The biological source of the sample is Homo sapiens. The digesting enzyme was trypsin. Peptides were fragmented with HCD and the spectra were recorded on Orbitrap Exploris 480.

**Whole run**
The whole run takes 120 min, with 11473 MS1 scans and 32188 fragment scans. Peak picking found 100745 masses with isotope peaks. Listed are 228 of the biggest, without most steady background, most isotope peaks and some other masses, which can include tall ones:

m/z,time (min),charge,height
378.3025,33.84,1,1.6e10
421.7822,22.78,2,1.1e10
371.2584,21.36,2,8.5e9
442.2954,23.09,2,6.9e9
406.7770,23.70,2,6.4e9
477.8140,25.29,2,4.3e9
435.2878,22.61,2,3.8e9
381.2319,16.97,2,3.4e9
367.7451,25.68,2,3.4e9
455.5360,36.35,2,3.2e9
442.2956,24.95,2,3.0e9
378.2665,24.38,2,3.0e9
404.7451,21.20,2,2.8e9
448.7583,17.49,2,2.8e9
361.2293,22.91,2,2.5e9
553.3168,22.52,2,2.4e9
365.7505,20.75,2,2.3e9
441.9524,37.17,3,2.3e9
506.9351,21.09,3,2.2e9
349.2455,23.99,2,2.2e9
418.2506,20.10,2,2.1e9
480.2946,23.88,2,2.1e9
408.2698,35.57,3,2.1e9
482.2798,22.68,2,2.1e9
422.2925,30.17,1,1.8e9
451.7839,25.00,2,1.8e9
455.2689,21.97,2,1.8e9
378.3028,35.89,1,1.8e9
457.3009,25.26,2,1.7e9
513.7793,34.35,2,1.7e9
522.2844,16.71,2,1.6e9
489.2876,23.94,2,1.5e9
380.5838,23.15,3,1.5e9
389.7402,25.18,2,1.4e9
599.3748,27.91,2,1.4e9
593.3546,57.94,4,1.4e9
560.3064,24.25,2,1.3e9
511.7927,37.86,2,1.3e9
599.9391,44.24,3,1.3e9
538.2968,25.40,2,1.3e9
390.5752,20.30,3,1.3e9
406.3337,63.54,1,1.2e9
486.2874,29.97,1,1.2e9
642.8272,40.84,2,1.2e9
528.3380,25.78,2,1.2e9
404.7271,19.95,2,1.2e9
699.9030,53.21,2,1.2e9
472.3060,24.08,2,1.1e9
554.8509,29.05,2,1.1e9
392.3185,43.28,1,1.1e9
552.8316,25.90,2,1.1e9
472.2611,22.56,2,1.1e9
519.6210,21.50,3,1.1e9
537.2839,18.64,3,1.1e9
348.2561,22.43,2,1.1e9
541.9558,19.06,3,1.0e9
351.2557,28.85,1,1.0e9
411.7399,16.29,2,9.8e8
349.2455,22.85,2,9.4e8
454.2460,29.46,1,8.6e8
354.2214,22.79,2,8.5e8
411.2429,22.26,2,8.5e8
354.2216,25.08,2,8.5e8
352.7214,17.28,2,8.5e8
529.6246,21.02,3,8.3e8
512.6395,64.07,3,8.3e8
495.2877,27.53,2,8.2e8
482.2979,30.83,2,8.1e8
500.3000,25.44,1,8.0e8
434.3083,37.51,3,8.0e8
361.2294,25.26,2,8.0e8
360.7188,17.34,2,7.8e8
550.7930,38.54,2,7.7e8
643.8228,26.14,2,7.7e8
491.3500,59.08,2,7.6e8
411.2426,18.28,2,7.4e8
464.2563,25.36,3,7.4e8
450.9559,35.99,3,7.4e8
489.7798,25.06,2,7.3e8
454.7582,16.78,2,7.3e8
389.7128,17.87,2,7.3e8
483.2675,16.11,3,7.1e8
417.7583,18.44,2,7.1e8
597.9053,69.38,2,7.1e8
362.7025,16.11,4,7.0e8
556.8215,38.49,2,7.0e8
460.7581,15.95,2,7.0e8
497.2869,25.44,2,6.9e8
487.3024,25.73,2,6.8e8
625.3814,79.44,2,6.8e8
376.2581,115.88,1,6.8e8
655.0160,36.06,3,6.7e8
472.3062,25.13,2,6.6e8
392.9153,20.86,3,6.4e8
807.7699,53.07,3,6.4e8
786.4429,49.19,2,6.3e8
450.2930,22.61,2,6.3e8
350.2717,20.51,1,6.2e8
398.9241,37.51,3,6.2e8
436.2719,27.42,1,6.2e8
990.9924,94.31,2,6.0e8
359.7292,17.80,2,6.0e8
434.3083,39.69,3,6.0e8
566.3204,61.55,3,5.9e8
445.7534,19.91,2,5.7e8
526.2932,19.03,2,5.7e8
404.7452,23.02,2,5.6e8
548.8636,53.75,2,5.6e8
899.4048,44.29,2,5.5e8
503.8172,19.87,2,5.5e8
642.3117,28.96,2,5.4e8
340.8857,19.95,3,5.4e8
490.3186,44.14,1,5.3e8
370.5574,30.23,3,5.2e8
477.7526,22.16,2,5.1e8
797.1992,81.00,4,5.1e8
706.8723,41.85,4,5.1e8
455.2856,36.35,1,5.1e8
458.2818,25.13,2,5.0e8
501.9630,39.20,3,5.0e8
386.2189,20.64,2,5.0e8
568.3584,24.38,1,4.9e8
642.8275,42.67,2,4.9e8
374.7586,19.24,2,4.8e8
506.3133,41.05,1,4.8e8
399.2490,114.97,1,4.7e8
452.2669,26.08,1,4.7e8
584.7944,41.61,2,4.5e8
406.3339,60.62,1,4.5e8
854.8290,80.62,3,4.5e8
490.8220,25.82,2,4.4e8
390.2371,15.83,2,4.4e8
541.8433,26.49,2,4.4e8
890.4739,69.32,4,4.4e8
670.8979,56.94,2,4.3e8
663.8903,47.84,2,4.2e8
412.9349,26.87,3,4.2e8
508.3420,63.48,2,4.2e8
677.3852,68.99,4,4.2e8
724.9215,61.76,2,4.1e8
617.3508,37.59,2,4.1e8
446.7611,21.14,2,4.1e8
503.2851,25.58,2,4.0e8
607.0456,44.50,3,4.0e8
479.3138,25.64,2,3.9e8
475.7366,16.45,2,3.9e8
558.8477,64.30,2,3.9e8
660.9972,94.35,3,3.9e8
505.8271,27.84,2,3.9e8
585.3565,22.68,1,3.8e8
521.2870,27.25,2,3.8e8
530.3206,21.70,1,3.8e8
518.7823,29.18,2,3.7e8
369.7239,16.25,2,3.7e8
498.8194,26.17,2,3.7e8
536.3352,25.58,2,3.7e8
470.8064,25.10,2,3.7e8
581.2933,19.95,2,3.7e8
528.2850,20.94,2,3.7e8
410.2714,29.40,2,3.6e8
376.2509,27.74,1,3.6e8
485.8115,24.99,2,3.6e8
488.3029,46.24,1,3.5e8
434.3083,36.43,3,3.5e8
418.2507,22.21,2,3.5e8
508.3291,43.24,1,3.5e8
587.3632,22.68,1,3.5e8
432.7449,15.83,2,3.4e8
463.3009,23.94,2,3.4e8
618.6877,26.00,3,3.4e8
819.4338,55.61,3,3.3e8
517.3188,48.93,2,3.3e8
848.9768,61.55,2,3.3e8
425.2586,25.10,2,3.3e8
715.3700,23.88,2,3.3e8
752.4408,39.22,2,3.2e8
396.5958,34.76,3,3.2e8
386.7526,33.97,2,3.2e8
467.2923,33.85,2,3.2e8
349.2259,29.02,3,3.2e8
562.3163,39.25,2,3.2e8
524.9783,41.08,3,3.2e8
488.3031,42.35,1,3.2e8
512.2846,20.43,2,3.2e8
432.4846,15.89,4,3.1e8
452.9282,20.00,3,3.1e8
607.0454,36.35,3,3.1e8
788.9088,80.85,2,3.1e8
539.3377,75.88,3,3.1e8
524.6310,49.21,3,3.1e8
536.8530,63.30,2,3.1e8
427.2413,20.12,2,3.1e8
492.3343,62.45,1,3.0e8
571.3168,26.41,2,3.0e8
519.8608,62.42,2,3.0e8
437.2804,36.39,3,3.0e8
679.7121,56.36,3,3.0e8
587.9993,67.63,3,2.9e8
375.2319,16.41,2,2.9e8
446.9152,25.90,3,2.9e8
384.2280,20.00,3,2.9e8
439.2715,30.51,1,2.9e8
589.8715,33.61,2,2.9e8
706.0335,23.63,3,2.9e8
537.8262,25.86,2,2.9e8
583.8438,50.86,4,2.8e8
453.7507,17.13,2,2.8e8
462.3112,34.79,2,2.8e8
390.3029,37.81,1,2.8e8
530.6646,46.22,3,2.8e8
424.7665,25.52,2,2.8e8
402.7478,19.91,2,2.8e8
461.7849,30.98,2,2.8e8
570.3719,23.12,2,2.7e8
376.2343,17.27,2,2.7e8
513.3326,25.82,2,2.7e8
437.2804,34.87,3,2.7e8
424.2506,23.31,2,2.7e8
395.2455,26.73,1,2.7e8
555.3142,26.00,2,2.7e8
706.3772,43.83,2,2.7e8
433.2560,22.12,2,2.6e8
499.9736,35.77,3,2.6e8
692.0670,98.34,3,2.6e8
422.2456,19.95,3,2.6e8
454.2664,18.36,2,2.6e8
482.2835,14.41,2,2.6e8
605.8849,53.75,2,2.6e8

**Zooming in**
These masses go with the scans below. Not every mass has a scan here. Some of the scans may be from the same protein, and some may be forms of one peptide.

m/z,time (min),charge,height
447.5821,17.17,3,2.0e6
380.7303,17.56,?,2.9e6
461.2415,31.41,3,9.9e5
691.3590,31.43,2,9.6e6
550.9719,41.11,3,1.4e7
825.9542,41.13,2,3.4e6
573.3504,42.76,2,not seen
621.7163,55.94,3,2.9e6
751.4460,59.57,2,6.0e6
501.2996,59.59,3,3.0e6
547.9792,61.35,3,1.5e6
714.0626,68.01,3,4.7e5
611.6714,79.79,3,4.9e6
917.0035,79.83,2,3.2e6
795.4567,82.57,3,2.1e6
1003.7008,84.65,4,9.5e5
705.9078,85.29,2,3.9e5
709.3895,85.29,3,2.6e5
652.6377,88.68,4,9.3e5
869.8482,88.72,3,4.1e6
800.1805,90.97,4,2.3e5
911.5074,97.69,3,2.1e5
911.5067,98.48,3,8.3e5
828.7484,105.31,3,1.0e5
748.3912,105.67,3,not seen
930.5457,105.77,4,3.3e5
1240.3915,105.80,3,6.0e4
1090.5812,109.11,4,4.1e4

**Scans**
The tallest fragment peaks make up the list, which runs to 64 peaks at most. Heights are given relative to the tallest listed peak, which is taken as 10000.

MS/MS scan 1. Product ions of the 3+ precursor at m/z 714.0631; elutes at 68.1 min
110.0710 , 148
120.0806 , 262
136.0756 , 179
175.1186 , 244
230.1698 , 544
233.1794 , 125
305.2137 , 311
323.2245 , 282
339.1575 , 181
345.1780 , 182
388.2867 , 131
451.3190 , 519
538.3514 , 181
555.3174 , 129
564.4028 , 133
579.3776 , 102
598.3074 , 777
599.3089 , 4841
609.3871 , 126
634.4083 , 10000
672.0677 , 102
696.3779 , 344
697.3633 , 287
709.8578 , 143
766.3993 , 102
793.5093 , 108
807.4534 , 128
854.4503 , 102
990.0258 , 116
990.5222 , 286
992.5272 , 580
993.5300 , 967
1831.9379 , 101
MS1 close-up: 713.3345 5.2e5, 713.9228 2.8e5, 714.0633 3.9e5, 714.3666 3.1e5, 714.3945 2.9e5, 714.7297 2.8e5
Match: (+304.21)-QELEREEEALASK(+304.21)
Match probability: 0.90
What each peak is:
* 305.2137 = cleaved tag
* 451.3190 = y1
* 538.3514 = y2
* 609.3871 = y3
* 709.8578 = b9^2+
* 766.3993 = b10^2+
* 793.5093 = y5
* 854.4503 = y12^2+

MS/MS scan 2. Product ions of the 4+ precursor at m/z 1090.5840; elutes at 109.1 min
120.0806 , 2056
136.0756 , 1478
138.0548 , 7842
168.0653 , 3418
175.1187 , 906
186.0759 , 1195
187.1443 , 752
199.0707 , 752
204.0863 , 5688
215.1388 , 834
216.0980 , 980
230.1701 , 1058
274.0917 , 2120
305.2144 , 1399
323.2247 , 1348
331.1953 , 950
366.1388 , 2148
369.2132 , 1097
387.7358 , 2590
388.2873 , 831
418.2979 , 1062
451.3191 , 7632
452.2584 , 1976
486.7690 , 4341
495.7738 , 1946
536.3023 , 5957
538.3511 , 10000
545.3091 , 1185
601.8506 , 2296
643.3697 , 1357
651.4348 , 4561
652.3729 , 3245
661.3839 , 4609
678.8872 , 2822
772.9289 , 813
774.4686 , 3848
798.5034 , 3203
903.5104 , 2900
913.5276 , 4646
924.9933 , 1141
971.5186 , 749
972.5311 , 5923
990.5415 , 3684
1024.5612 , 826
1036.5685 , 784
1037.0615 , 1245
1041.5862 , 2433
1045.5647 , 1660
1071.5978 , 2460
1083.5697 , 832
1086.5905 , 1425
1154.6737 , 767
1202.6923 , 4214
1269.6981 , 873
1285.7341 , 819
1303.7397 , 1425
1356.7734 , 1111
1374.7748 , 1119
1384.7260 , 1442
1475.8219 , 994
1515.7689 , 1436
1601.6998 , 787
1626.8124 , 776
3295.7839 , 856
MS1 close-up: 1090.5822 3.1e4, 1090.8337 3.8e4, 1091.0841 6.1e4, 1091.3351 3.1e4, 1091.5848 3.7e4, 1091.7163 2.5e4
Match: (+304.21)-LDQIESVITATSANTQLVLETLAQMDDLQDFLSK(+304.21)
Match probability: 0.99
What each peak is:
* 120.0806 = imm. F
* 187.1443 = internal-IT-CO
* 215.1388 = internal-IT
* 216.0980 = internal-NT
* 305.2144 = cleaved tag
* 418.2979 = b1
* 451.3191 = y1
* 538.3511 = y2
* 643.3697 = b3-H2O
* 651.4348 = y3
* 661.3839 = b3
* 774.4686 = b4
* 798.5034 = y4
* 903.5104 = b5
* 913.5276 = y5
* 972.5311 = b6-H2O
* 990.5415 = b6
* 1024.5612 = y6-NH3
* 1041.5862 = y6
* 1071.5978 = b7-H2O
* 1154.6737 = y7
* 1202.6923 = b8
* 1269.6981 = y8
* 1285.7341 = b9-H2O
* 1303.7397 = b9
* 1356.7734 = b10-H2O
* 1374.7748 = b10
* 1384.7260 = y9
* 1475.8219 = b11
* 1515.7689 = y10
* 1626.8124 = y11-NH3

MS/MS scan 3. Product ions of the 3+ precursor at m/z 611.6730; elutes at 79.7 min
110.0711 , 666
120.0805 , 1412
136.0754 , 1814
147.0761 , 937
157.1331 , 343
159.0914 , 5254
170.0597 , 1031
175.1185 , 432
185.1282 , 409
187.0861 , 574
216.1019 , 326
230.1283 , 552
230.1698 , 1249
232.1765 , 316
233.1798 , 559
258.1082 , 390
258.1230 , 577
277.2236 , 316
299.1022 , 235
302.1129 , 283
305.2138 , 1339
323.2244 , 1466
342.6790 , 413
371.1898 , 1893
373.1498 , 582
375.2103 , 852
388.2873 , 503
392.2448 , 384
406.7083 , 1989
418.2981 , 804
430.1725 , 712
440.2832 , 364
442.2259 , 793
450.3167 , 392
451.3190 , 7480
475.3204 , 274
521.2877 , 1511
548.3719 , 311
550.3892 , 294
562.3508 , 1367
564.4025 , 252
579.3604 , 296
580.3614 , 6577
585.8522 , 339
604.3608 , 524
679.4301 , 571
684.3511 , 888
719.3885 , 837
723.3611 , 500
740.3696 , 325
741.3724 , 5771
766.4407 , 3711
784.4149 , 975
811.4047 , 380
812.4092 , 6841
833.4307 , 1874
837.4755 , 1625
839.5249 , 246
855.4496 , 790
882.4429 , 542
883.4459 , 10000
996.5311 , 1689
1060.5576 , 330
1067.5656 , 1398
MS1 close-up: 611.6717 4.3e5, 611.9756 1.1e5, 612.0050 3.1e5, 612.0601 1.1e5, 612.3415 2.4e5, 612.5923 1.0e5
Match: (+304.21)-SEYGAALAWEK(+304.21)
Match probability: 0.99
What each peak is:
* 136.0754 = imm. Y
* 157.1331 = internal-AL-CO
* 159.0914 = imm. W
* 185.1282 = internal-AL
* 230.1283 = internal-AW-CO
* 258.1230 = internal-AW
* 305.2138 = cleaved tag
* 375.2103 = y3-NH3^2+
* 392.2448 = b1
* 451.3190 = y1
* 521.2877 = b2
* 562.3508 = y2-H2O
* 580.3614 = y2
* 684.3511 = b3
* 723.3611 = b4-H2O
* 741.3724 = b4
* 766.4407 = y3
* 784.4149 = a5
* 812.4092 = b5
* 837.4755 = y4
* 855.4496 = a6
* 883.4459 = b6
* 996.5311 = b7
* 1067.5656 = b8

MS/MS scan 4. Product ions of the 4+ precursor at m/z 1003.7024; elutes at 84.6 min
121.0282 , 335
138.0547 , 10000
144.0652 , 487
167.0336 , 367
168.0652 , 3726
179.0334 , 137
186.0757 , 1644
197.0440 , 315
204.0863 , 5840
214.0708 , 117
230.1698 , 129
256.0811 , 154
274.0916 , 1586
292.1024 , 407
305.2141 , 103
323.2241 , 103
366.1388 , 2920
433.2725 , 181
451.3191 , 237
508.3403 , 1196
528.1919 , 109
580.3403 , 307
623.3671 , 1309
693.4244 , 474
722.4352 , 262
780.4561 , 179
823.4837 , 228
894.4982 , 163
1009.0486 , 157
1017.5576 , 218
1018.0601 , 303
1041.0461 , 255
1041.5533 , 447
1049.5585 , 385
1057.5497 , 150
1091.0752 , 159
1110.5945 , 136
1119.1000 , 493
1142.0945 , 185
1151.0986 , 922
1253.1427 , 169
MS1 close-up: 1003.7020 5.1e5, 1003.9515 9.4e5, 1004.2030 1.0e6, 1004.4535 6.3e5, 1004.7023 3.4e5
Match: (+304.21)-GAFISN(+1913.68)FSM(+15.99)TVDGK(+304.21)
Match probability: 0.90
What each peak is:
* 138.0547 = oxonium HexNAc fragment
* 144.0652 = oxonium HexNAc fragment
* 168.0652 = oxonium HexNAc-2H2O
* 186.0757 = oxonium HexNAc-H2O
* 204.0863 = oxonium HexNAc
* 274.0916 = oxonium NeuAc-H2O
* 292.1024 = oxonium NeuAc
* 305.2141 = cleaved tag
* 366.1388 = oxonium HexHexNAc
* 433.2725 = b2
* 451.3191 = y1
* 508.3403 = y2
* 528.1919 = oxonium Hex2HexNAc
* 580.3403 = b3
* 623.3671 = y3
* 693.4244 = b4
* 722.4352 = y4
* 780.4561 = b5
* 823.4837 = y5
* 894.4982 = b6
* 1049.5585 = Y0^2+
* 1057.5497 = y7
* 1110.5945 = b8-H2O
* 1151.0986 = Y1^2+

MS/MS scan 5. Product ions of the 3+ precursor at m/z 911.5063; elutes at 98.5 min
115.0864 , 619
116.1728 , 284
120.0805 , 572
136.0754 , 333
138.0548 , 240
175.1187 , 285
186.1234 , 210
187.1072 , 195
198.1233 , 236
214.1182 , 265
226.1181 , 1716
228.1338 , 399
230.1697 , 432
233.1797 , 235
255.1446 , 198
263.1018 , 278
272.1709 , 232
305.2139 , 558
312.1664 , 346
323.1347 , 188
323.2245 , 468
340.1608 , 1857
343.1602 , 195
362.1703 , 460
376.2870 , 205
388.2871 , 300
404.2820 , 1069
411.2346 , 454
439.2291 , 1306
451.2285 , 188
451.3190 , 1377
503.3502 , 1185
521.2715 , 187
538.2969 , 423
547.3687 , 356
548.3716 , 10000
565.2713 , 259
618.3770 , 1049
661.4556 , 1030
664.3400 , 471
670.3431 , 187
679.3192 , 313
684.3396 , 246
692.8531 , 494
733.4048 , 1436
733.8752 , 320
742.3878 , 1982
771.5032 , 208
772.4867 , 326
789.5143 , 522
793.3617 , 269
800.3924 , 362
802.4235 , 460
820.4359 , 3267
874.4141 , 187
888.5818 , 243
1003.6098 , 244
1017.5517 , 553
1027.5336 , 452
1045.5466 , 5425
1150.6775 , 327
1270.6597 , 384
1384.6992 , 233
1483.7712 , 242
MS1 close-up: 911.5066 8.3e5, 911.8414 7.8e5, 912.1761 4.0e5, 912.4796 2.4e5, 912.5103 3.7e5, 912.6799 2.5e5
Match: (+304.21)-VVN(+0.98)N(+0.98)SPQPQNVVFDVQIPK(+304.21)
Match probability: 0.99
What each peak is:
* 120.0805 = imm. F
* 186.1234 = internal-NV-CO
* 198.1233 = internal-PQ-CO
* 214.1182 = internal-NV
* 226.1181 = internal-PQ
* 228.1338 = internal-VQ
* 263.1018 = internal-FD
* 305.2139 = cleaved tag
* 340.1608 = internal-PQN
* 343.1602 = internal-DVQ
* 362.1703 = internal-VFD
* 376.2870 = a1
* 404.2820 = b1
* 439.2291 = internal-PQNV
* 451.2285 = internal-PQPQ
* 451.3190 = y1
* 503.3502 = b2
* 538.2969 = internal-PQNVV
* 548.3716 = y2
* 565.2713 = internal-PQPQN
* 618.3770 = b3
* 661.4556 = y3
* 664.3400 = internal-PQPQNV
* 733.4048 = b4
* 771.5032 = y4-H2O
* 772.4867 = y4-NH3
* 789.5143 = y4
* 802.4235 = b5-H2O
* 820.4359 = b5
* 888.5818 = y5
* 1003.6098 = y6
* 1017.5517 = a7
* 1027.5336 = b7-H2O
* 1045.5466 = b7
* 1150.6775 = y7
* 1270.6597 = b9
* 1384.6992 = b10
* 1483.7712 = b11

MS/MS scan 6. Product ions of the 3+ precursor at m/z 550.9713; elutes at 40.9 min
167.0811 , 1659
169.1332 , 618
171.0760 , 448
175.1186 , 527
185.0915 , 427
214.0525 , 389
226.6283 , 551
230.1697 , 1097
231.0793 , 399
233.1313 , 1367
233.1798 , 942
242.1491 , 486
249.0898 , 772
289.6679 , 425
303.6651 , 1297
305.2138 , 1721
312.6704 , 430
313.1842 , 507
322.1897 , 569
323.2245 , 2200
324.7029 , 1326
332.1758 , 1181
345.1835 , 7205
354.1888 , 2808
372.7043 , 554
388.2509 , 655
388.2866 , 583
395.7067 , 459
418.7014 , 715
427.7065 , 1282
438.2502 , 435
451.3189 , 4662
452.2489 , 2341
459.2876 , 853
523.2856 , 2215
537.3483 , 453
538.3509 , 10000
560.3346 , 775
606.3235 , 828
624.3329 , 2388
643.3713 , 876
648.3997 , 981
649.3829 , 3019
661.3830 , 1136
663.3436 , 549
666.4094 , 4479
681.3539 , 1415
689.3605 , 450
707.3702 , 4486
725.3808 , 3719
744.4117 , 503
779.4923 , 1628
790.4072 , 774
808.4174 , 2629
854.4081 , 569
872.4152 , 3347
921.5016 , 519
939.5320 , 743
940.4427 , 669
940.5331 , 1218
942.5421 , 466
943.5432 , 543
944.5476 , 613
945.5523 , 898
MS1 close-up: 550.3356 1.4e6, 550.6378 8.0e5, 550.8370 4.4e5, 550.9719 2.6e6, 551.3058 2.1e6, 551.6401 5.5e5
Match: (+304.21)-M(+15.99)ATTM(+15.99)IQSK(+304.21)
Match probability: 0.99
What each peak is:
* 231.0793 = internal-TM(+15.99)-H2O
* 242.1491 = internal-IQ
* 249.0898 = internal-TM(+15.99)
* 305.2138 = cleaved tag
* 324.7029 = y3-H2O^2+
* 451.3189 = y1
* 452.2489 = b1
* 459.2876 = b2-CH4SO
* 523.2856 = b2
* 538.3509 = y2
* 560.3346 = b3-CH4SO
* 606.3235 = b3-H2O
* 624.3329 = b3
* 648.3997 = y3-H2O
* 649.3829 = y3-NH3
* 661.3830 = b4-CH4SO
* 666.4094 = y3
* 707.3702 = b4-H2O
* 725.3808 = b4
* 779.4923 = y4
* 808.4174 = b5-CH4SO
* 854.4081 = b5-H2O
* 872.4152 = b5
* 921.5016 = b6-CH4SO

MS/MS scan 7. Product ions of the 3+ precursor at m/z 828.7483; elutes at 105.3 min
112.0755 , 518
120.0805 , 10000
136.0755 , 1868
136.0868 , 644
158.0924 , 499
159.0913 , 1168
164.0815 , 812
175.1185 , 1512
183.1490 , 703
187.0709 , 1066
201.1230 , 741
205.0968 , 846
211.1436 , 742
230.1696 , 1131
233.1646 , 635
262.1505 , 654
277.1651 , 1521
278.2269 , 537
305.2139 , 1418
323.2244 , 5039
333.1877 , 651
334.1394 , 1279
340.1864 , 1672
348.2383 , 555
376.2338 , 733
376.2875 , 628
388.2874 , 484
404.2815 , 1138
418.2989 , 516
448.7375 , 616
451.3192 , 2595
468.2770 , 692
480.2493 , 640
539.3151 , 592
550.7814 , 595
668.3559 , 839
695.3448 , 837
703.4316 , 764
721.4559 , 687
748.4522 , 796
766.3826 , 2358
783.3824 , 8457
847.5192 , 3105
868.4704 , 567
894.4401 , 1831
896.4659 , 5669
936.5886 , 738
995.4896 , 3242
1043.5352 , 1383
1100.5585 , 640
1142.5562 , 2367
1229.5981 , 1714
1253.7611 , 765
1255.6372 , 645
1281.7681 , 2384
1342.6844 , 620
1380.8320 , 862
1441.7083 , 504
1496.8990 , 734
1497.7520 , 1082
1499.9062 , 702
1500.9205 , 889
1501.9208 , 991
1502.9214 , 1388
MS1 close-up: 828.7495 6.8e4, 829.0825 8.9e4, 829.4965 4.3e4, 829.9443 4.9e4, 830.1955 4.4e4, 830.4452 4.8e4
Match: (+304.21)-YAEDIFGELFTQANTFASR
Match probability: 0.99
What each peak is:
* 120.0805 = imm. F
* 136.0755 = imm. Y
* 158.0924 = y1-NH3
* 175.1185 = y1
* 187.0709 = internal-GE
* 205.0968 = internal-FG
* 262.1505 = y2
* 305.2139 = cleaved tag
* 333.1877 = y3
* 334.1394 = internal-FGE
* 468.2770 = b1
* 539.3151 = b2
* 668.3559 = b3
* 695.3448 = y6
* 766.3826 = y7
* 783.3824 = b4
* 868.4704 = a5
* 894.4401 = y8
* 896.4659 = b5
* 995.4896 = y9
* 1043.5352 = b6
* 1100.5585 = b7
* 1142.5562 = y10
* 1229.5981 = b8
* 1255.6372 = y11
* 1342.6844 = b9
* 1441.7083 = y13

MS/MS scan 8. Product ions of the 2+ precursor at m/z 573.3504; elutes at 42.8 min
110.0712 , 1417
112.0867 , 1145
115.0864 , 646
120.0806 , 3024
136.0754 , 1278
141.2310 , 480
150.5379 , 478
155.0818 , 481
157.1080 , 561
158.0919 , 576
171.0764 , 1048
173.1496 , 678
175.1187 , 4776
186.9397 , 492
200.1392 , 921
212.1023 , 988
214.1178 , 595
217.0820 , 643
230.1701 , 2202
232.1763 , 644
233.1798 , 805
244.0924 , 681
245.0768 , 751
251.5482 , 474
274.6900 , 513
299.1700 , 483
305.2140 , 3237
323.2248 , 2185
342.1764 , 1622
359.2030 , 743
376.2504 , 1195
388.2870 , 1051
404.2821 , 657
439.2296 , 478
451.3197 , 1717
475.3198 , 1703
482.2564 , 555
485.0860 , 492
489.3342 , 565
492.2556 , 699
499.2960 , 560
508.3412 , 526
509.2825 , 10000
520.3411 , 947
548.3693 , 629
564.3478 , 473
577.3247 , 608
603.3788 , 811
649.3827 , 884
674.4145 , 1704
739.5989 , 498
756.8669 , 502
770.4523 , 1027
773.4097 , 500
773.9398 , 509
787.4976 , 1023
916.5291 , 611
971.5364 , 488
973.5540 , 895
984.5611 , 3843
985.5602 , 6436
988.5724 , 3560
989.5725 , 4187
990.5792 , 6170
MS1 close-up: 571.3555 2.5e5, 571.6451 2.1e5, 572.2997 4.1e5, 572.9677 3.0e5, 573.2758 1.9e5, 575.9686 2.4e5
Match: (+304.21)-AVQALPSR
Match probability: 0.65
What each peak is:
* 112.0867 = imm. R-NH3
* 157.1080 = y1-H2O
* 158.0919 = y1-NH3
* 175.1187 = y1
* 305.2140 = cleaved tag
* 342.1764 = y3-NH3
* 359.2030 = y3
* 376.2504 = b1
* 475.3198 = b2
* 564.3478 = precursor-H2O^2+
* 603.3788 = b3
* 674.4145 = b4
* 770.4523 = y7
* 787.4976 = b5

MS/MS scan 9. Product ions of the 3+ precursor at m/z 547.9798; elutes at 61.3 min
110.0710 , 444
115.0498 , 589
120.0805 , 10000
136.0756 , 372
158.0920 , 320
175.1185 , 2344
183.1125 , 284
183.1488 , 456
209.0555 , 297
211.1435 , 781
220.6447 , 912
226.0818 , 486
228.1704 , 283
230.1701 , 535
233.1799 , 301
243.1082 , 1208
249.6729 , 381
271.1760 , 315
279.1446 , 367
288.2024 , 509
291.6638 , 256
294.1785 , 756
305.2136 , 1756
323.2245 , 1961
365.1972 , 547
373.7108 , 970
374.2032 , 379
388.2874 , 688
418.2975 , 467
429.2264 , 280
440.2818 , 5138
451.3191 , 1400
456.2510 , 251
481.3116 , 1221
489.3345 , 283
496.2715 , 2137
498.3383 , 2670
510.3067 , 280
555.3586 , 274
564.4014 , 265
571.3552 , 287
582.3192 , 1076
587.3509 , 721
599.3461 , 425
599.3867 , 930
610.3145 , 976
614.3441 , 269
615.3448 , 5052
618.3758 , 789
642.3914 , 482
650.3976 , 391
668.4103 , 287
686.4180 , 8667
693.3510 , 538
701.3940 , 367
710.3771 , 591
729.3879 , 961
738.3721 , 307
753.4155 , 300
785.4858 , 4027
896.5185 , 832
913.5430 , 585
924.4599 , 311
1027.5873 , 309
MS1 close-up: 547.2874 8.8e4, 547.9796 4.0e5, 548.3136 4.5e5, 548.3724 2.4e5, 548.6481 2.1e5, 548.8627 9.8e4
Match: (+304.21)-FYNQVSTPLLR
Match probability: 0.99
What each peak is:
* 120.0805 = imm. F
* 136.0756 = imm. Y
* 158.0920 = y1-NH3
* 175.1185 = y1
* 183.1488 = internal-PL-CO
* 211.1435 = internal-PL
* 243.1082 = internal-NQ
* 249.6729 = y4^2+
* 271.1760 = y2-NH3
* 288.2024 = y2
* 305.2136 = cleaved tag
* 481.3116 = y4-NH3
* 498.3383 = y4
* 587.3509 = a2
* 599.3867 = y5
* 615.3448 = b2
* 668.4103 = y6-H2O
* 686.4180 = y6
* 701.3940 = a3
* 729.3879 = b3
* 785.4858 = y7
* 896.5185 = y8-NH3
* 913.5430 = y8
* 1027.5873 = y9

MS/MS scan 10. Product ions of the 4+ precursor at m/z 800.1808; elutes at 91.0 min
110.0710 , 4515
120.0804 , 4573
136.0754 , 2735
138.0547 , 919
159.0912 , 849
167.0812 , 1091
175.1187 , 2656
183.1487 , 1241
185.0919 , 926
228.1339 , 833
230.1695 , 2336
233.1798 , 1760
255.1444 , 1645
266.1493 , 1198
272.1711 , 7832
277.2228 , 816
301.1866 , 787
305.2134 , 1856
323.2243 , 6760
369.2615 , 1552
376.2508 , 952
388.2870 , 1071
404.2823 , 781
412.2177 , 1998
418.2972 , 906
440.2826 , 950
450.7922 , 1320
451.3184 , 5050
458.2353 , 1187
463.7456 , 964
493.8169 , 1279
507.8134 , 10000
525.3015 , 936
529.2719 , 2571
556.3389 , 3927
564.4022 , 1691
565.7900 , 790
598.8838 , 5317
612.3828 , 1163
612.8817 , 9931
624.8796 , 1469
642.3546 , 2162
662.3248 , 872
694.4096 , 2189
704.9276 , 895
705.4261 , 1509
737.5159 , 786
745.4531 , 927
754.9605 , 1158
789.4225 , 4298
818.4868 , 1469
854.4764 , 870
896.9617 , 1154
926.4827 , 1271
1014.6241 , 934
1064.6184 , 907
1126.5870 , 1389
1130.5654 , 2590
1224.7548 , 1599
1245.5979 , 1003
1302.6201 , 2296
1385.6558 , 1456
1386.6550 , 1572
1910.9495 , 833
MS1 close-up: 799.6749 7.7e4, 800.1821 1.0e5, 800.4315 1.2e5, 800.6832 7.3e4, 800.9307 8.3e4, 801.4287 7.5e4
Match: (+304.21)-K(+304.21)YNPIPSVQLM(+15.99)GN(+0.98)GFHFLAGEPR
Match probability: 0.90
What each peak is:
* 110.0710 = imm. H
* 120.0804 = imm. F
* 136.0754 = imm. Y
* 167.0812 = internal-PS-H2O
* 175.1187 = y1
* 185.0919 = internal-PS
* 228.1339 = internal-VQ
* 255.1444 = y2-NH3
* 272.1711 = y2
* 305.2134 = cleaved tag
* 369.2615 = b1^2+
* 412.2177 = internal-PSVQ
* 450.7922 = b2^2+
* 458.2353 = y4
* 463.7456 = y8^2+
* 507.8134 = b3^2+
* 525.3015 = internal-PSVQL
* 529.2719 = y5
* 556.3389 = b4^2+
* 565.7900 = y10^2+
* 612.8817 = b5^2+
* 642.3546 = y6
* 704.9276 = b7^2+
* 705.4261 = b7^2+ isotope
* 737.5159 = b1
* 745.4531 = b8-H2O^2+
* 789.4225 = y7
* 818.4868 = b9^2+
* 926.4827 = y8
* 1014.6241 = b3
* 1130.5654 = y10
* 1224.7548 = b5
* 1245.5979 = y11
* 1302.6201 = y12
* 1385.6558 = y13-CH4SO
* 1386.6550 = y13-CH4SO isotope

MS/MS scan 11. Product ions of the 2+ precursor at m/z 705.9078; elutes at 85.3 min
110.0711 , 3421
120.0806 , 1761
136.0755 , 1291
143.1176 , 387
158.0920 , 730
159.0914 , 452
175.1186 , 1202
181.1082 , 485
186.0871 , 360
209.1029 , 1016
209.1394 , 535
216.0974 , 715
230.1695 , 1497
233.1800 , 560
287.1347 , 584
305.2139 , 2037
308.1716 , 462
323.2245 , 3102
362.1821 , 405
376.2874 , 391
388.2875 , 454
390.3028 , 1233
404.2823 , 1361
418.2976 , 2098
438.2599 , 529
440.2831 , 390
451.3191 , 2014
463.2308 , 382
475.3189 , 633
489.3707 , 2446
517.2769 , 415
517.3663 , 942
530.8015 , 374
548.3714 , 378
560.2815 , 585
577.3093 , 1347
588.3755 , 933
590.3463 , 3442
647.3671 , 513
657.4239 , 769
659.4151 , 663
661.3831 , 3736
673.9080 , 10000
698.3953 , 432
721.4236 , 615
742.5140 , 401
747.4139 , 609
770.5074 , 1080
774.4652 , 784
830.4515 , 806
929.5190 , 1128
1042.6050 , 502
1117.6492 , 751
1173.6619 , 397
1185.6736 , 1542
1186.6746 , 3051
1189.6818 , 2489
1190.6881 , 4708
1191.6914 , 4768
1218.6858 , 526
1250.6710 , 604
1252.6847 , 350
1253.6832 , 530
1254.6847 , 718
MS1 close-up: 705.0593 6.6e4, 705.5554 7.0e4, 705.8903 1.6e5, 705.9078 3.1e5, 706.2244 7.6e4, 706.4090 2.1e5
Match: (+304.21)-LVM(+15.99)GIPTFGR
Match probability: 0.99
What each peak is:
* 120.0806 = imm. F
* 158.0920 = y1-NH3
* 175.1186 = y1
* 305.2139 = cleaved tag
* 362.1821 = y3-NH3
* 390.3028 = a1
* 418.2976 = b1
* 463.2308 = y4-NH3
* 489.3707 = a2
* 517.3663 = b2
* 560.2815 = y5-NH3
* 577.3093 = y5
* 657.4239 = b4-CH4SO
* 673.9080 = precursor-CH4SO^2+
* 721.4236 = b4
* 747.4139 = y7
* 770.5074 = b5-CH4SO
* 830.4515 = y8-CH4SO
* 929.5190 = y9-CH4SO
* 1218.6858 = b9-H2O

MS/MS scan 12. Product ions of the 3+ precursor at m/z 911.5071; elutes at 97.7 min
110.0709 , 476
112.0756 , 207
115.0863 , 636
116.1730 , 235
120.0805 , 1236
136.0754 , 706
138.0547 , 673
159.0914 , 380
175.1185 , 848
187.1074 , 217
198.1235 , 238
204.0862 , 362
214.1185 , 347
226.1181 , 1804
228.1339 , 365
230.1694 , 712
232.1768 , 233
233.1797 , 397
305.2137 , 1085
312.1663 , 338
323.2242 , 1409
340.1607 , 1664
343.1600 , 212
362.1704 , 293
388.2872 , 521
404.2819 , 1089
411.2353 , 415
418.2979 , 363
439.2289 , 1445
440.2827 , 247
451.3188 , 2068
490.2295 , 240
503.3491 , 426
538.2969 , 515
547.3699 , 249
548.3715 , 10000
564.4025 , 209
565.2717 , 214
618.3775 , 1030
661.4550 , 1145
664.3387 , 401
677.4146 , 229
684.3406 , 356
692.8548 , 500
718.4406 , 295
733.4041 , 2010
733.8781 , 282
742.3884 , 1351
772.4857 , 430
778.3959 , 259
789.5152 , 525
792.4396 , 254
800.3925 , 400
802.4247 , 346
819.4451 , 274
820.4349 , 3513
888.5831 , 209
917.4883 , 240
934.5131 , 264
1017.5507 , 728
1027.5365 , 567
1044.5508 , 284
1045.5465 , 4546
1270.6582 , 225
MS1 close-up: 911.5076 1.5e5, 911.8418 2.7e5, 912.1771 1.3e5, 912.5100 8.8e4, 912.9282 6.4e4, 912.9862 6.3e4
Same precursor as scan 5. Shared peaks include scan 5's b5, b7, b9, y1, y2, y3, y4 and y5.
Match: (+304.21)-VVN(+0.98)N(+0.98)SPQPQNVVFDVQIPK(+304.21)
Match probability: 0.99
What each peak is:
* 120.0805 = imm. F
* 198.1235 = internal-PQ-CO
* 214.1185 = internal-NV
* 226.1181 = internal-PQ
* 228.1339 = internal-VQ
* 305.2137 = cleaved tag
* 340.1607 = internal-PQN
* 343.1600 = internal-DVQ
* 362.1704 = internal-VFD
* 404.2819 = b1
* 439.2289 = internal-PQNV
* 451.3188 = y1
* 490.2295 = internal-FDVQ
* 503.3491 = b2
* 538.2969 = internal-PQNVV
* 548.3715 = y2
* 565.2717 = internal-PQPQN
* 618.3775 = b3
* 661.4550 = y3
* 664.3387 = internal-PQPQNV
* 733.4041 = b4
* 772.4857 = y4-NH3
* 789.5152 = y4
* 792.4396 = a5
* 802.4247 = b5-H2O
* 820.4349 = b5
* 888.5831 = y5
* 917.4883 = b6
* 1017.5507 = a7
* 1027.5365 = b7-H2O
* 1045.5465 = b7
* 1270.6582 = b9

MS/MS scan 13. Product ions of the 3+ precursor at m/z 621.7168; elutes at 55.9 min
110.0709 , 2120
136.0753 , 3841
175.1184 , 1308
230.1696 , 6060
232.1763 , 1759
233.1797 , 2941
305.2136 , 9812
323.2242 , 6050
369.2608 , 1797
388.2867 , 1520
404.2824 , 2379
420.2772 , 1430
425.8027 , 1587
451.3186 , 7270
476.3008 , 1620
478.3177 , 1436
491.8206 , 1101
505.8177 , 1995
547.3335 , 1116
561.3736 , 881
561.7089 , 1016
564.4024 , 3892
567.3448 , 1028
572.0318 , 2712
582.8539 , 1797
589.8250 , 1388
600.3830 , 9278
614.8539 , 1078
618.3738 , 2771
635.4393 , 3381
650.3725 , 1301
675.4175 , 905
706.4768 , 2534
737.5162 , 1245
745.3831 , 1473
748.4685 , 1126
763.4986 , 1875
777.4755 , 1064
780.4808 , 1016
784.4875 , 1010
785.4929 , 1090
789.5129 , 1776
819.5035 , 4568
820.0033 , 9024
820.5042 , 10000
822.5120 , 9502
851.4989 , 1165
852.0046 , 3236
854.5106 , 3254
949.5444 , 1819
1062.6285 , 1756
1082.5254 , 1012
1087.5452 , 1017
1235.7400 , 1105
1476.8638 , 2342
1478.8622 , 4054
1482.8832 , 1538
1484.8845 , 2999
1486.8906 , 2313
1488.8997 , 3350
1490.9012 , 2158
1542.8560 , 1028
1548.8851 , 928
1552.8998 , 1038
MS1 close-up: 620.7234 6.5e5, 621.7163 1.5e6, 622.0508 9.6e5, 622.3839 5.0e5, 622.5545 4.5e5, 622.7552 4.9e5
Match: (+304.21)-K(+304.21)LC(+57.02)M(+15.99)AALK(+304.21)
Match probability: 0.99
What each peak is:
* 305.2136 = cleaved tag
* 369.2608 = b1^2+
* 425.8027 = b2^2+
* 451.3186 = y1
* 505.8177 = b3^2+
* 564.4024 = y2
* 600.3830 = precursor-CH4SO^3+
* 614.8539 = b5^2+
* 635.4393 = y3
* 650.3725 = b6^2+
* 706.4768 = y4
* 737.5162 = b1
* 789.5129 = y5-CH4SO
* 949.5444 = y6-CH4SO
* 1062.6285 = y7-CH4SO
* 1235.7400 = b6-CH4SO

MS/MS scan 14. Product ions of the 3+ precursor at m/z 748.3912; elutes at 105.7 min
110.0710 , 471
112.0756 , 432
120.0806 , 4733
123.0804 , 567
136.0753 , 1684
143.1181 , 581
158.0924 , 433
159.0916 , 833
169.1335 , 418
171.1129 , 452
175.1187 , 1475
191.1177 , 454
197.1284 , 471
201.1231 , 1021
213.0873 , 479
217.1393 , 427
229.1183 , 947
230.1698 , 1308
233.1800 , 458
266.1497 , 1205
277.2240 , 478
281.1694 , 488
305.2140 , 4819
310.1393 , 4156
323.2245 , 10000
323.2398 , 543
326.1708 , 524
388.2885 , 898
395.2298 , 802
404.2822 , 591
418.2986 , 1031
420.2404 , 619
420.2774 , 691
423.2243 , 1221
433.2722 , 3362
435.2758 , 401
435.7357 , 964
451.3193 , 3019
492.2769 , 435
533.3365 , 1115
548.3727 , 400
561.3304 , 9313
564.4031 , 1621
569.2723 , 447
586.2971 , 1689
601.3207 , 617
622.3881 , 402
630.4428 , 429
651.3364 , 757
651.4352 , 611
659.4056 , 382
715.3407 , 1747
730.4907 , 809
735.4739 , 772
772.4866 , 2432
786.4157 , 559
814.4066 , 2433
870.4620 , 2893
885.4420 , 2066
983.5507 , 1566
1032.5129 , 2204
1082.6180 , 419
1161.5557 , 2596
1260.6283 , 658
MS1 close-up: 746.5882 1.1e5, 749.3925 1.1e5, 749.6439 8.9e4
Match: (+304.21)-QQPPDLVEFAVEYFTR
Match probability: 0.99
What each peak is:
* 120.0806 = imm. F
* 136.0753 = imm. Y
* 143.1181 = internal-AV-CO
* 158.0924 = y1-NH3
* 171.1129 = internal-AV
* 175.1187 = y1
* 201.1231 = internal-DL-CO
* 213.0873 = internal-PD
* 229.1183 = internal-DL
* 305.2140 = cleaved tag
* 310.1393 = internal-PPD
* 326.1708 = internal-PDL
* 423.2243 = internal-PPDL
* 433.2722 = b1
* 533.3365 = a2
* 561.3304 = b2
* 569.2723 = y4-NH3
* 586.2971 = y4
* 651.3364 = internal-PPDLVE
* 715.3407 = y5
* 814.4066 = y6
* 870.4620 = b5
* 885.4420 = y7
* 983.5507 = b6
* 1032.5129 = y8
* 1082.6180 = b7
* 1161.5557 = y9
* 1260.6283 = y10

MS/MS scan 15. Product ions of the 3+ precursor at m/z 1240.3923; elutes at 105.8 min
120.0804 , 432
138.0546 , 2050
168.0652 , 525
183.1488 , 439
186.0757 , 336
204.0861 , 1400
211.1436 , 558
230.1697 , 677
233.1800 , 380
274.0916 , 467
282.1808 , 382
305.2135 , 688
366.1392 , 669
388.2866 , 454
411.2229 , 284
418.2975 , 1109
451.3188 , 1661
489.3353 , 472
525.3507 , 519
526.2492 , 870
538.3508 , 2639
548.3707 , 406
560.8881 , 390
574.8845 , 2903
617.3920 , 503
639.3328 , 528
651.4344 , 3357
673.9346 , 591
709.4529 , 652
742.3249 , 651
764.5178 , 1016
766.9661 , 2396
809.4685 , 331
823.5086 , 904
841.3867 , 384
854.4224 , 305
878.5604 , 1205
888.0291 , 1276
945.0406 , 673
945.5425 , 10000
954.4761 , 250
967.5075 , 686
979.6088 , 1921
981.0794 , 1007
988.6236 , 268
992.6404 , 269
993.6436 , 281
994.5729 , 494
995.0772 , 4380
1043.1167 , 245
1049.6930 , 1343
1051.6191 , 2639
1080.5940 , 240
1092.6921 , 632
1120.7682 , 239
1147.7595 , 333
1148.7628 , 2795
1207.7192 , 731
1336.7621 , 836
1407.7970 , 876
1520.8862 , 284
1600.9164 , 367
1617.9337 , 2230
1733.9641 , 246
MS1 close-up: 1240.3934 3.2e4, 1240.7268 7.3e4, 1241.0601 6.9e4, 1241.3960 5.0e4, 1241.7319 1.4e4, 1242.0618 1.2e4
Match: (+304.21)-LAQK(+304.21)VPTADLEDVLPLAEDITNILSK(+304.21)
Match probability: 0.99
What each peak is:
* 183.1488 = internal-LP-CO
* 211.1436 = internal-LP
* 282.1808 = internal-PLA
* 305.2135 = cleaved tag
* 411.2229 = internal-PLAE
* 418.2975 = b1
* 451.3188 = y1
* 489.3353 = b2
* 525.3507 = b4^2+
* 526.2492 = internal-PLAED
* 538.3508 = y2
* 574.8845 = b5^2+
* 617.3920 = b3
* 639.3328 = internal-PLAEDI
* 651.4344 = y3
* 673.9346 = b7^2+
* 709.4529 = b8^2+
* 764.5178 = y4
* 766.9661 = b9^2+
* 809.4685 = y12^2+
* 823.5086 = b10^2+
* 878.5604 = y5
* 888.0291 = b11^2+
* 945.5425 = b12^2+
* 979.6088 = y6
* 995.0772 = b13^2+
* 1049.6930 = b4
* 1051.6191 = b14^2+
* 1092.6921 = y7
* 1120.7682 = a5
* 1148.7628 = b5
* 1207.7192 = y8
* 1336.7621 = y9
* 1407.7970 = y10
* 1520.8862 = y11
* 1600.9164 = y12-NH3
* 1617.9337 = y12

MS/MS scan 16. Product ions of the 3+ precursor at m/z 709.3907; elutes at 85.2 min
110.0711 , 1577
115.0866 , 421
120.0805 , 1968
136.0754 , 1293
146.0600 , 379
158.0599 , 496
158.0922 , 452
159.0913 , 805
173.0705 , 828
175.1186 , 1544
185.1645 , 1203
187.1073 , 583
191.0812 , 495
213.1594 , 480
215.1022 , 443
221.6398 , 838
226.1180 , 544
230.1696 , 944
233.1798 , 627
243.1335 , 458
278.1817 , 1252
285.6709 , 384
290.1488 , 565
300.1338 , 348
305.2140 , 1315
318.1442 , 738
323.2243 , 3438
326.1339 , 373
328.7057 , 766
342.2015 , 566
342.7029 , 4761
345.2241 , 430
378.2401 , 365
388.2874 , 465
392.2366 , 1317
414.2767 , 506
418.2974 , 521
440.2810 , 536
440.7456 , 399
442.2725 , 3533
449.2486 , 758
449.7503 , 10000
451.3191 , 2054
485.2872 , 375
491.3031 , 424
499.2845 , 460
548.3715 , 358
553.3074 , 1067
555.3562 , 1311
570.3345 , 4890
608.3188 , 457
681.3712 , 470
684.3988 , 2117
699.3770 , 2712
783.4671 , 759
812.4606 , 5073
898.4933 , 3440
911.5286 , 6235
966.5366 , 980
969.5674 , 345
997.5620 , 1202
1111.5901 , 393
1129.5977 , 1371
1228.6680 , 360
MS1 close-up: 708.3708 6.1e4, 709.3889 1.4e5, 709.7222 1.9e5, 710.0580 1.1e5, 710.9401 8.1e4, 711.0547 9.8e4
Match: (+304.21)-HLEVDVW(+31.99)VIEPQGLR
Match probability: 0.90
What each peak is:
* 110.0711 = imm. H
* 158.0922 = y1-NH3
* 159.0913 = imm. W
* 175.1186 = y1
* 185.1645 = internal-VI-CO
* 187.1073 = internal-VD-CO
* 213.1594 = internal-VI
* 215.1022 = internal-VD
* 221.6398 = b1^2+
* 226.1180 = internal-PQ
* 243.1335 = internal-LE
* 278.1817 = b2^2+
* 285.6709 = y5^2+
* 290.1488 = internal-VW(+31.99)-CO
* 305.2140 = cleaved tag
* 318.1442 = internal-VW(+31.99)
* 342.2015 = internal-LEV
* 342.7029 = b3^2+
* 345.2241 = y3
* 392.2366 = b4^2+
* 414.2767 = a1
* 440.7456 = b5-H2O^2+
* 442.2725 = b1
* 449.7503 = b5^2+
* 499.2845 = b6^2+
* 553.3074 = y5-NH3
* 555.3562 = b2
* 570.3345 = y5
* 608.3188 = b7^2+
* 681.3712 = y6-H2O
* 684.3988 = b3
* 699.3770 = y6
* 783.4671 = b4
* 812.4606 = y7
* 898.4933 = b5
* 911.5286 = y8
* 969.5674 = a6
* 997.5620 = b6
* 1111.5901 = y9-H2O
* 1129.5977 = y9
* 1228.6680 = y10

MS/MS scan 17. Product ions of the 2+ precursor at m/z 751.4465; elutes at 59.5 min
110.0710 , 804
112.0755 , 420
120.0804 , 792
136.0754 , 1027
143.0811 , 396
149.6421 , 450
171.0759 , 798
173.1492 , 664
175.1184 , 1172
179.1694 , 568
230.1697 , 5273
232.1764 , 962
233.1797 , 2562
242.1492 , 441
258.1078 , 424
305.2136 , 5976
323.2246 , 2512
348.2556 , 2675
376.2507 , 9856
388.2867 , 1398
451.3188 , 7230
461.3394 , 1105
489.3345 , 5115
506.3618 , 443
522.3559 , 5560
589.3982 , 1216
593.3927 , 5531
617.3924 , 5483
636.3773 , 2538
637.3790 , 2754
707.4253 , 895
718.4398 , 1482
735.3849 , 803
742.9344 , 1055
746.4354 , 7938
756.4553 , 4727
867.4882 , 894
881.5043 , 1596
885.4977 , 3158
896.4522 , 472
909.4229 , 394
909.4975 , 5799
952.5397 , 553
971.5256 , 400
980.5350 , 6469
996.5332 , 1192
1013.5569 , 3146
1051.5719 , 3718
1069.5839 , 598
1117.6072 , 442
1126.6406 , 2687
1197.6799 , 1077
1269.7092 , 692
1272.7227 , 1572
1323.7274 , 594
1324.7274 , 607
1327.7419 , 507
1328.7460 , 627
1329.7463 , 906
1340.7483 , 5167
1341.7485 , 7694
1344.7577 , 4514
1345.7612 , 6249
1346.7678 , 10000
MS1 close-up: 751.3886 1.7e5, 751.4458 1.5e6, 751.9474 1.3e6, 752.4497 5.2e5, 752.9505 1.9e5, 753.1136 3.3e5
Match: (+304.21)-ALQEYAAK(+304.21)
Match probability: 0.99
What each peak is:
* 136.0754 = imm. Y
* 143.0811 = internal-AA
* 242.1492 = internal-LQ
* 258.1078 = internal-QE
* 305.2136 = cleaved tag
* 348.2556 = a1
* 376.2507 = b1
* 451.3188 = y1
* 461.3394 = a2
* 489.3345 = b2
* 522.3559 = y2
* 589.3982 = a3
* 593.3927 = y3
* 617.3924 = b3
* 718.4398 = a4
* 742.9344 = precursor-NH3^2+
* 746.4354 = b4
* 756.4553 = y4
* 867.4882 = y5-H2O
* 881.5043 = a5
* 885.4977 = y5
* 909.4975 = b5
* 952.5397 = a6
* 980.5350 = b6
* 996.5332 = y6-NH3
* 1013.5569 = y6
* 1051.5719 = b7
* 1126.6406 = y7

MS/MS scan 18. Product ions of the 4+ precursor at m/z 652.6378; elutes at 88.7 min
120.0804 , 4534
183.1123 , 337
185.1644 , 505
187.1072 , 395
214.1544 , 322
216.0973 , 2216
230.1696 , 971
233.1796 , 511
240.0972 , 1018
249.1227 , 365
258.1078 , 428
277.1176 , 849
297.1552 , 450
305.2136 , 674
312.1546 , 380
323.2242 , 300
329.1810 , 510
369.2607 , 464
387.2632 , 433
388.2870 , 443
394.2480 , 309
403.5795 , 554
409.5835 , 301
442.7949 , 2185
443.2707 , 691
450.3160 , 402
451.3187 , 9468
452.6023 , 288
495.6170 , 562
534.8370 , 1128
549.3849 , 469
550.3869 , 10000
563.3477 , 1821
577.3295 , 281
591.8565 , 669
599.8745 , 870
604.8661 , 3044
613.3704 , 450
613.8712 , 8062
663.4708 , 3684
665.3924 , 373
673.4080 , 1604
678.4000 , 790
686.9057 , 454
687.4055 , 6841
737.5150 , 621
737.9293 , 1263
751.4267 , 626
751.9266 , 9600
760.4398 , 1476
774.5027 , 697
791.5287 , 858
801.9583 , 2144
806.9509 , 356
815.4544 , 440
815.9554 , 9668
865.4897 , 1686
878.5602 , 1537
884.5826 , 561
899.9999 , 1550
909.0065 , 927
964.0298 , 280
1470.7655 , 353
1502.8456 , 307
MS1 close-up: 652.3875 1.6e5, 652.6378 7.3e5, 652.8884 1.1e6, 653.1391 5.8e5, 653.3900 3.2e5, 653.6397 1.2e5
Match: (+304.21)-K(+304.21)FPSGTFEQVSQLVK(+304.21)
Match probability: 0.99
What each peak is:
* 120.0804 = imm. F
* 187.1072 = internal-VS
* 216.0973 = internal-SQ
* 240.0972 = internal-EQ-H2O
* 249.1227 = internal-TF
* 258.1078 = internal-EQ
* 277.1176 = internal-FE
* 305.2136 = cleaved tag
* 329.1810 = internal-SQL
* 369.2607 = b1^2+
* 442.7949 = b2^2+
* 451.3187 = y1
* 534.8370 = b4^2+
* 550.3869 = y2
* 563.3477 = b5^2+
* 604.8661 = b6-H2O^2+
* 613.8712 = b6^2+
* 663.4708 = y3
* 678.4000 = b7-H2O^2+
* 687.4055 = b7^2+
* 737.5150 = b1
* 751.9266 = b8^2+
* 774.5027 = y4-NH3
* 791.5287 = y4
* 806.9509 = b9-H2O^2+
* 815.9554 = b9^2+
* 865.4897 = b10^2+
* 878.5602 = y5
* 884.5826 = b2
* 899.9999 = b11-H2O^2+
* 909.0065 = b11^2+
* 964.0298 = b12-H2O^2+
* 1502.8456 = b8

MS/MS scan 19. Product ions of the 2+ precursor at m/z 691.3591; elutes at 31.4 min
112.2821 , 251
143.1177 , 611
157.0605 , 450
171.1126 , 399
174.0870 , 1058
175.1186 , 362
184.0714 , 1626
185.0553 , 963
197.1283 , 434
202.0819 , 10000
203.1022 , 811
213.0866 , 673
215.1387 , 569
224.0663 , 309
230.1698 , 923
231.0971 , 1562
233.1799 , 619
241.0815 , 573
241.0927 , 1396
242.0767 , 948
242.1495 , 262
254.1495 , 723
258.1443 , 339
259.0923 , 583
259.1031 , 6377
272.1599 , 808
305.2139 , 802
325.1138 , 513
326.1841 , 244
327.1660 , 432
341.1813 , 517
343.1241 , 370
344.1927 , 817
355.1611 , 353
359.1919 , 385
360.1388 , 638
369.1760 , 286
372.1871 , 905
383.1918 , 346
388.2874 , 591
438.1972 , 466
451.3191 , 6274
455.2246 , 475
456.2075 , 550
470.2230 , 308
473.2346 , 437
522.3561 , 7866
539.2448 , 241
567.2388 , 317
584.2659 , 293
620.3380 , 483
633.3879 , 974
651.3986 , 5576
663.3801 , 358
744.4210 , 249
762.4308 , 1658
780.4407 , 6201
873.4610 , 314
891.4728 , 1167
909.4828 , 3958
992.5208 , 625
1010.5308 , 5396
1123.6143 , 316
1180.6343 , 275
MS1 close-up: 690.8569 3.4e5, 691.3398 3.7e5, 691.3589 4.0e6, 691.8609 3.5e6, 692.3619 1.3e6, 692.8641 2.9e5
Match: NSGLTEEEAK(+304.21)
Match probability: 0.99
What each peak is:
* 143.1177 = internal-GL-CO
* 171.1126 = internal-GL
* 174.0870 = a2
* 184.0714 = b2-H2O
* 185.0553 = b2-NH3
* 197.1283 = internal-LT-H2O
* 202.0819 = b2
* 203.1022 = internal-TE-CO
* 213.0866 = internal-TE-H2O
* 215.1387 = internal-LT
* 231.0971 = internal-TE
* 241.0815 = internal-EE-H2O
* 241.0927 = b3-H2O
* 242.0767 = b3-NH3
* 254.1495 = internal-GLT-H2O
* 258.1443 = internal-SGL
* 259.0923 = internal-EE
* 259.1031 = b3
* 272.1599 = internal-GLT
* 305.2139 = cleaved tag
* 344.1927 = a4
* 355.1611 = b4-NH3
* 359.1919 = internal-SGLT
* 360.1388 = internal-TEE
* 372.1871 = b4
* 451.3191 = y1
* 455.2246 = b5-H2O
* 456.2075 = b5-NH3
* 473.2346 = b5
* 522.3561 = y2
* 584.2659 = b6-H2O
* 633.3879 = y3-H2O
* 651.3986 = y3
* 762.4308 = y4-H2O
* 780.4407 = y4
* 891.4728 = y5-H2O
* 909.4828 = y5
* 992.5208 = y6-H2O
* 1010.5308 = y6
* 1123.6143 = y7
* 1180.6343 = y8

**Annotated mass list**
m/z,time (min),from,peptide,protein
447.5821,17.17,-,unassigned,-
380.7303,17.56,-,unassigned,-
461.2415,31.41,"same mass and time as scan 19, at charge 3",NSGLTEEEAK(+304.21),C6
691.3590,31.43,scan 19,NSGLTEEEAK(+304.21),C6
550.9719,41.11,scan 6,(+304.21)-M(+15.99)ATTM(+15.99)IQSK(+304.21),ITIH2
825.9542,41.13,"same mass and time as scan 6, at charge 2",(+304.21)-M(+15.99)ATTM(+15.99)IQSK(+304.21),ITIH2
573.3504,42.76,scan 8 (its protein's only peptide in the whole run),(+304.21)-AVQALPSR (uncertain),"STX16, if the peptide is right (rests on one peptide)"
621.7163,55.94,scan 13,(+304.21)-K(+304.21)LC(+57.02)M(+15.99)AALK(+304.21),GC
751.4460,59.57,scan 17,(+304.21)-ALQEYAAK(+304.21),C6
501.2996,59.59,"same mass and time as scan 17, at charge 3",(+304.21)-ALQEYAAK(+304.21),C6
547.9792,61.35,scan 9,(+304.21)-FYNQVSTPLLR,ITIH2
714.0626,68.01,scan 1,(+304.21)-QELEREEEALASK(+304.21),SMTN
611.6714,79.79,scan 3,(+304.21)-SEYGAALAWEK(+304.21),C6
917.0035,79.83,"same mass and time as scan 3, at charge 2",(+304.21)-SEYGAALAWEK(+304.21),C6
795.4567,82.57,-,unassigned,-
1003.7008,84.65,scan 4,(+304.21)-GAFISN(+1913.68)FSM(+15.99)TVDGK(+304.21),ITIH2
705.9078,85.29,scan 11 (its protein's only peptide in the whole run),(+304.21)-LVM(+15.99)GIPTFGR,CHI3L1 (rests on one peptide)
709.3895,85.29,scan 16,(+304.21)-HLEVDVW(+31.99)VIEPQGLR,ITIH2
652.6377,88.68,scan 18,(+304.21)-K(+304.21)FPSGTFEQVSQLVK(+304.21),GC
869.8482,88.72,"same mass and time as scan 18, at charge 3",(+304.21)-K(+304.21)FPSGTFEQVSQLVK(+304.21),GC
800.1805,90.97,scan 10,(+304.21)-K(+304.21)YNPIPSVQLM(+15.99)GN(+0.98)GFHFLAGEPR,C6
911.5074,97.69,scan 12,(+304.21)-VVN(+0.98)N(+0.98)SPQPQNVVFDVQIPK(+304.21),ITIH2
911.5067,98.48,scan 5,(+304.21)-VVN(+0.98)N(+0.98)SPQPQNVVFDVQIPK(+304.21),ITIH2
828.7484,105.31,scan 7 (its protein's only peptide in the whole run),(+304.21)-YAEDIFGELFTQANTFASR,WASF2 (rests on one peptide)
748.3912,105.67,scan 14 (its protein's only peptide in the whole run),(+304.21)-QQPPDLVEFAVEYFTR,PRKAR2A (rests on one peptide)
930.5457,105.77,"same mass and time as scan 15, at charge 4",(+304.21)-LAQK(+304.21)VPTADLEDVLPLAEDITNILSK(+304.21),GC
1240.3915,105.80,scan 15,(+304.21)-LAQK(+304.21)VPTADLEDVLPLAEDITNILSK(+304.21),GC
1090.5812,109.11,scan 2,(+304.21)-LDQIESVITATSANTQLVLETLAQMDDLQDFLSK(+304.21),ITIH2

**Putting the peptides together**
- Scans 2, 4, 5, 6, 9, 12 and 16: 6 peptides of Inter-alpha-trypsin inhibitor heavy chain H2 (ITIH2, P19823). These scans cover residues 85-126, 208-222, 489-499 and 538-571 of its 946 residues.
- Scans 3, 10, 17 and 19: 4 peptides of Complement component C6 (C6, P13671). These scans cover residues 183-205, 388-397, 449-459 and 510-517 of its 934 residues.
- Scans 13, 15 and 18: 3 peptides of Vitamin D-binding protein (GC, P02774). These scans cover residues 51-65, 120-127 and 239-264 of its 474 residues.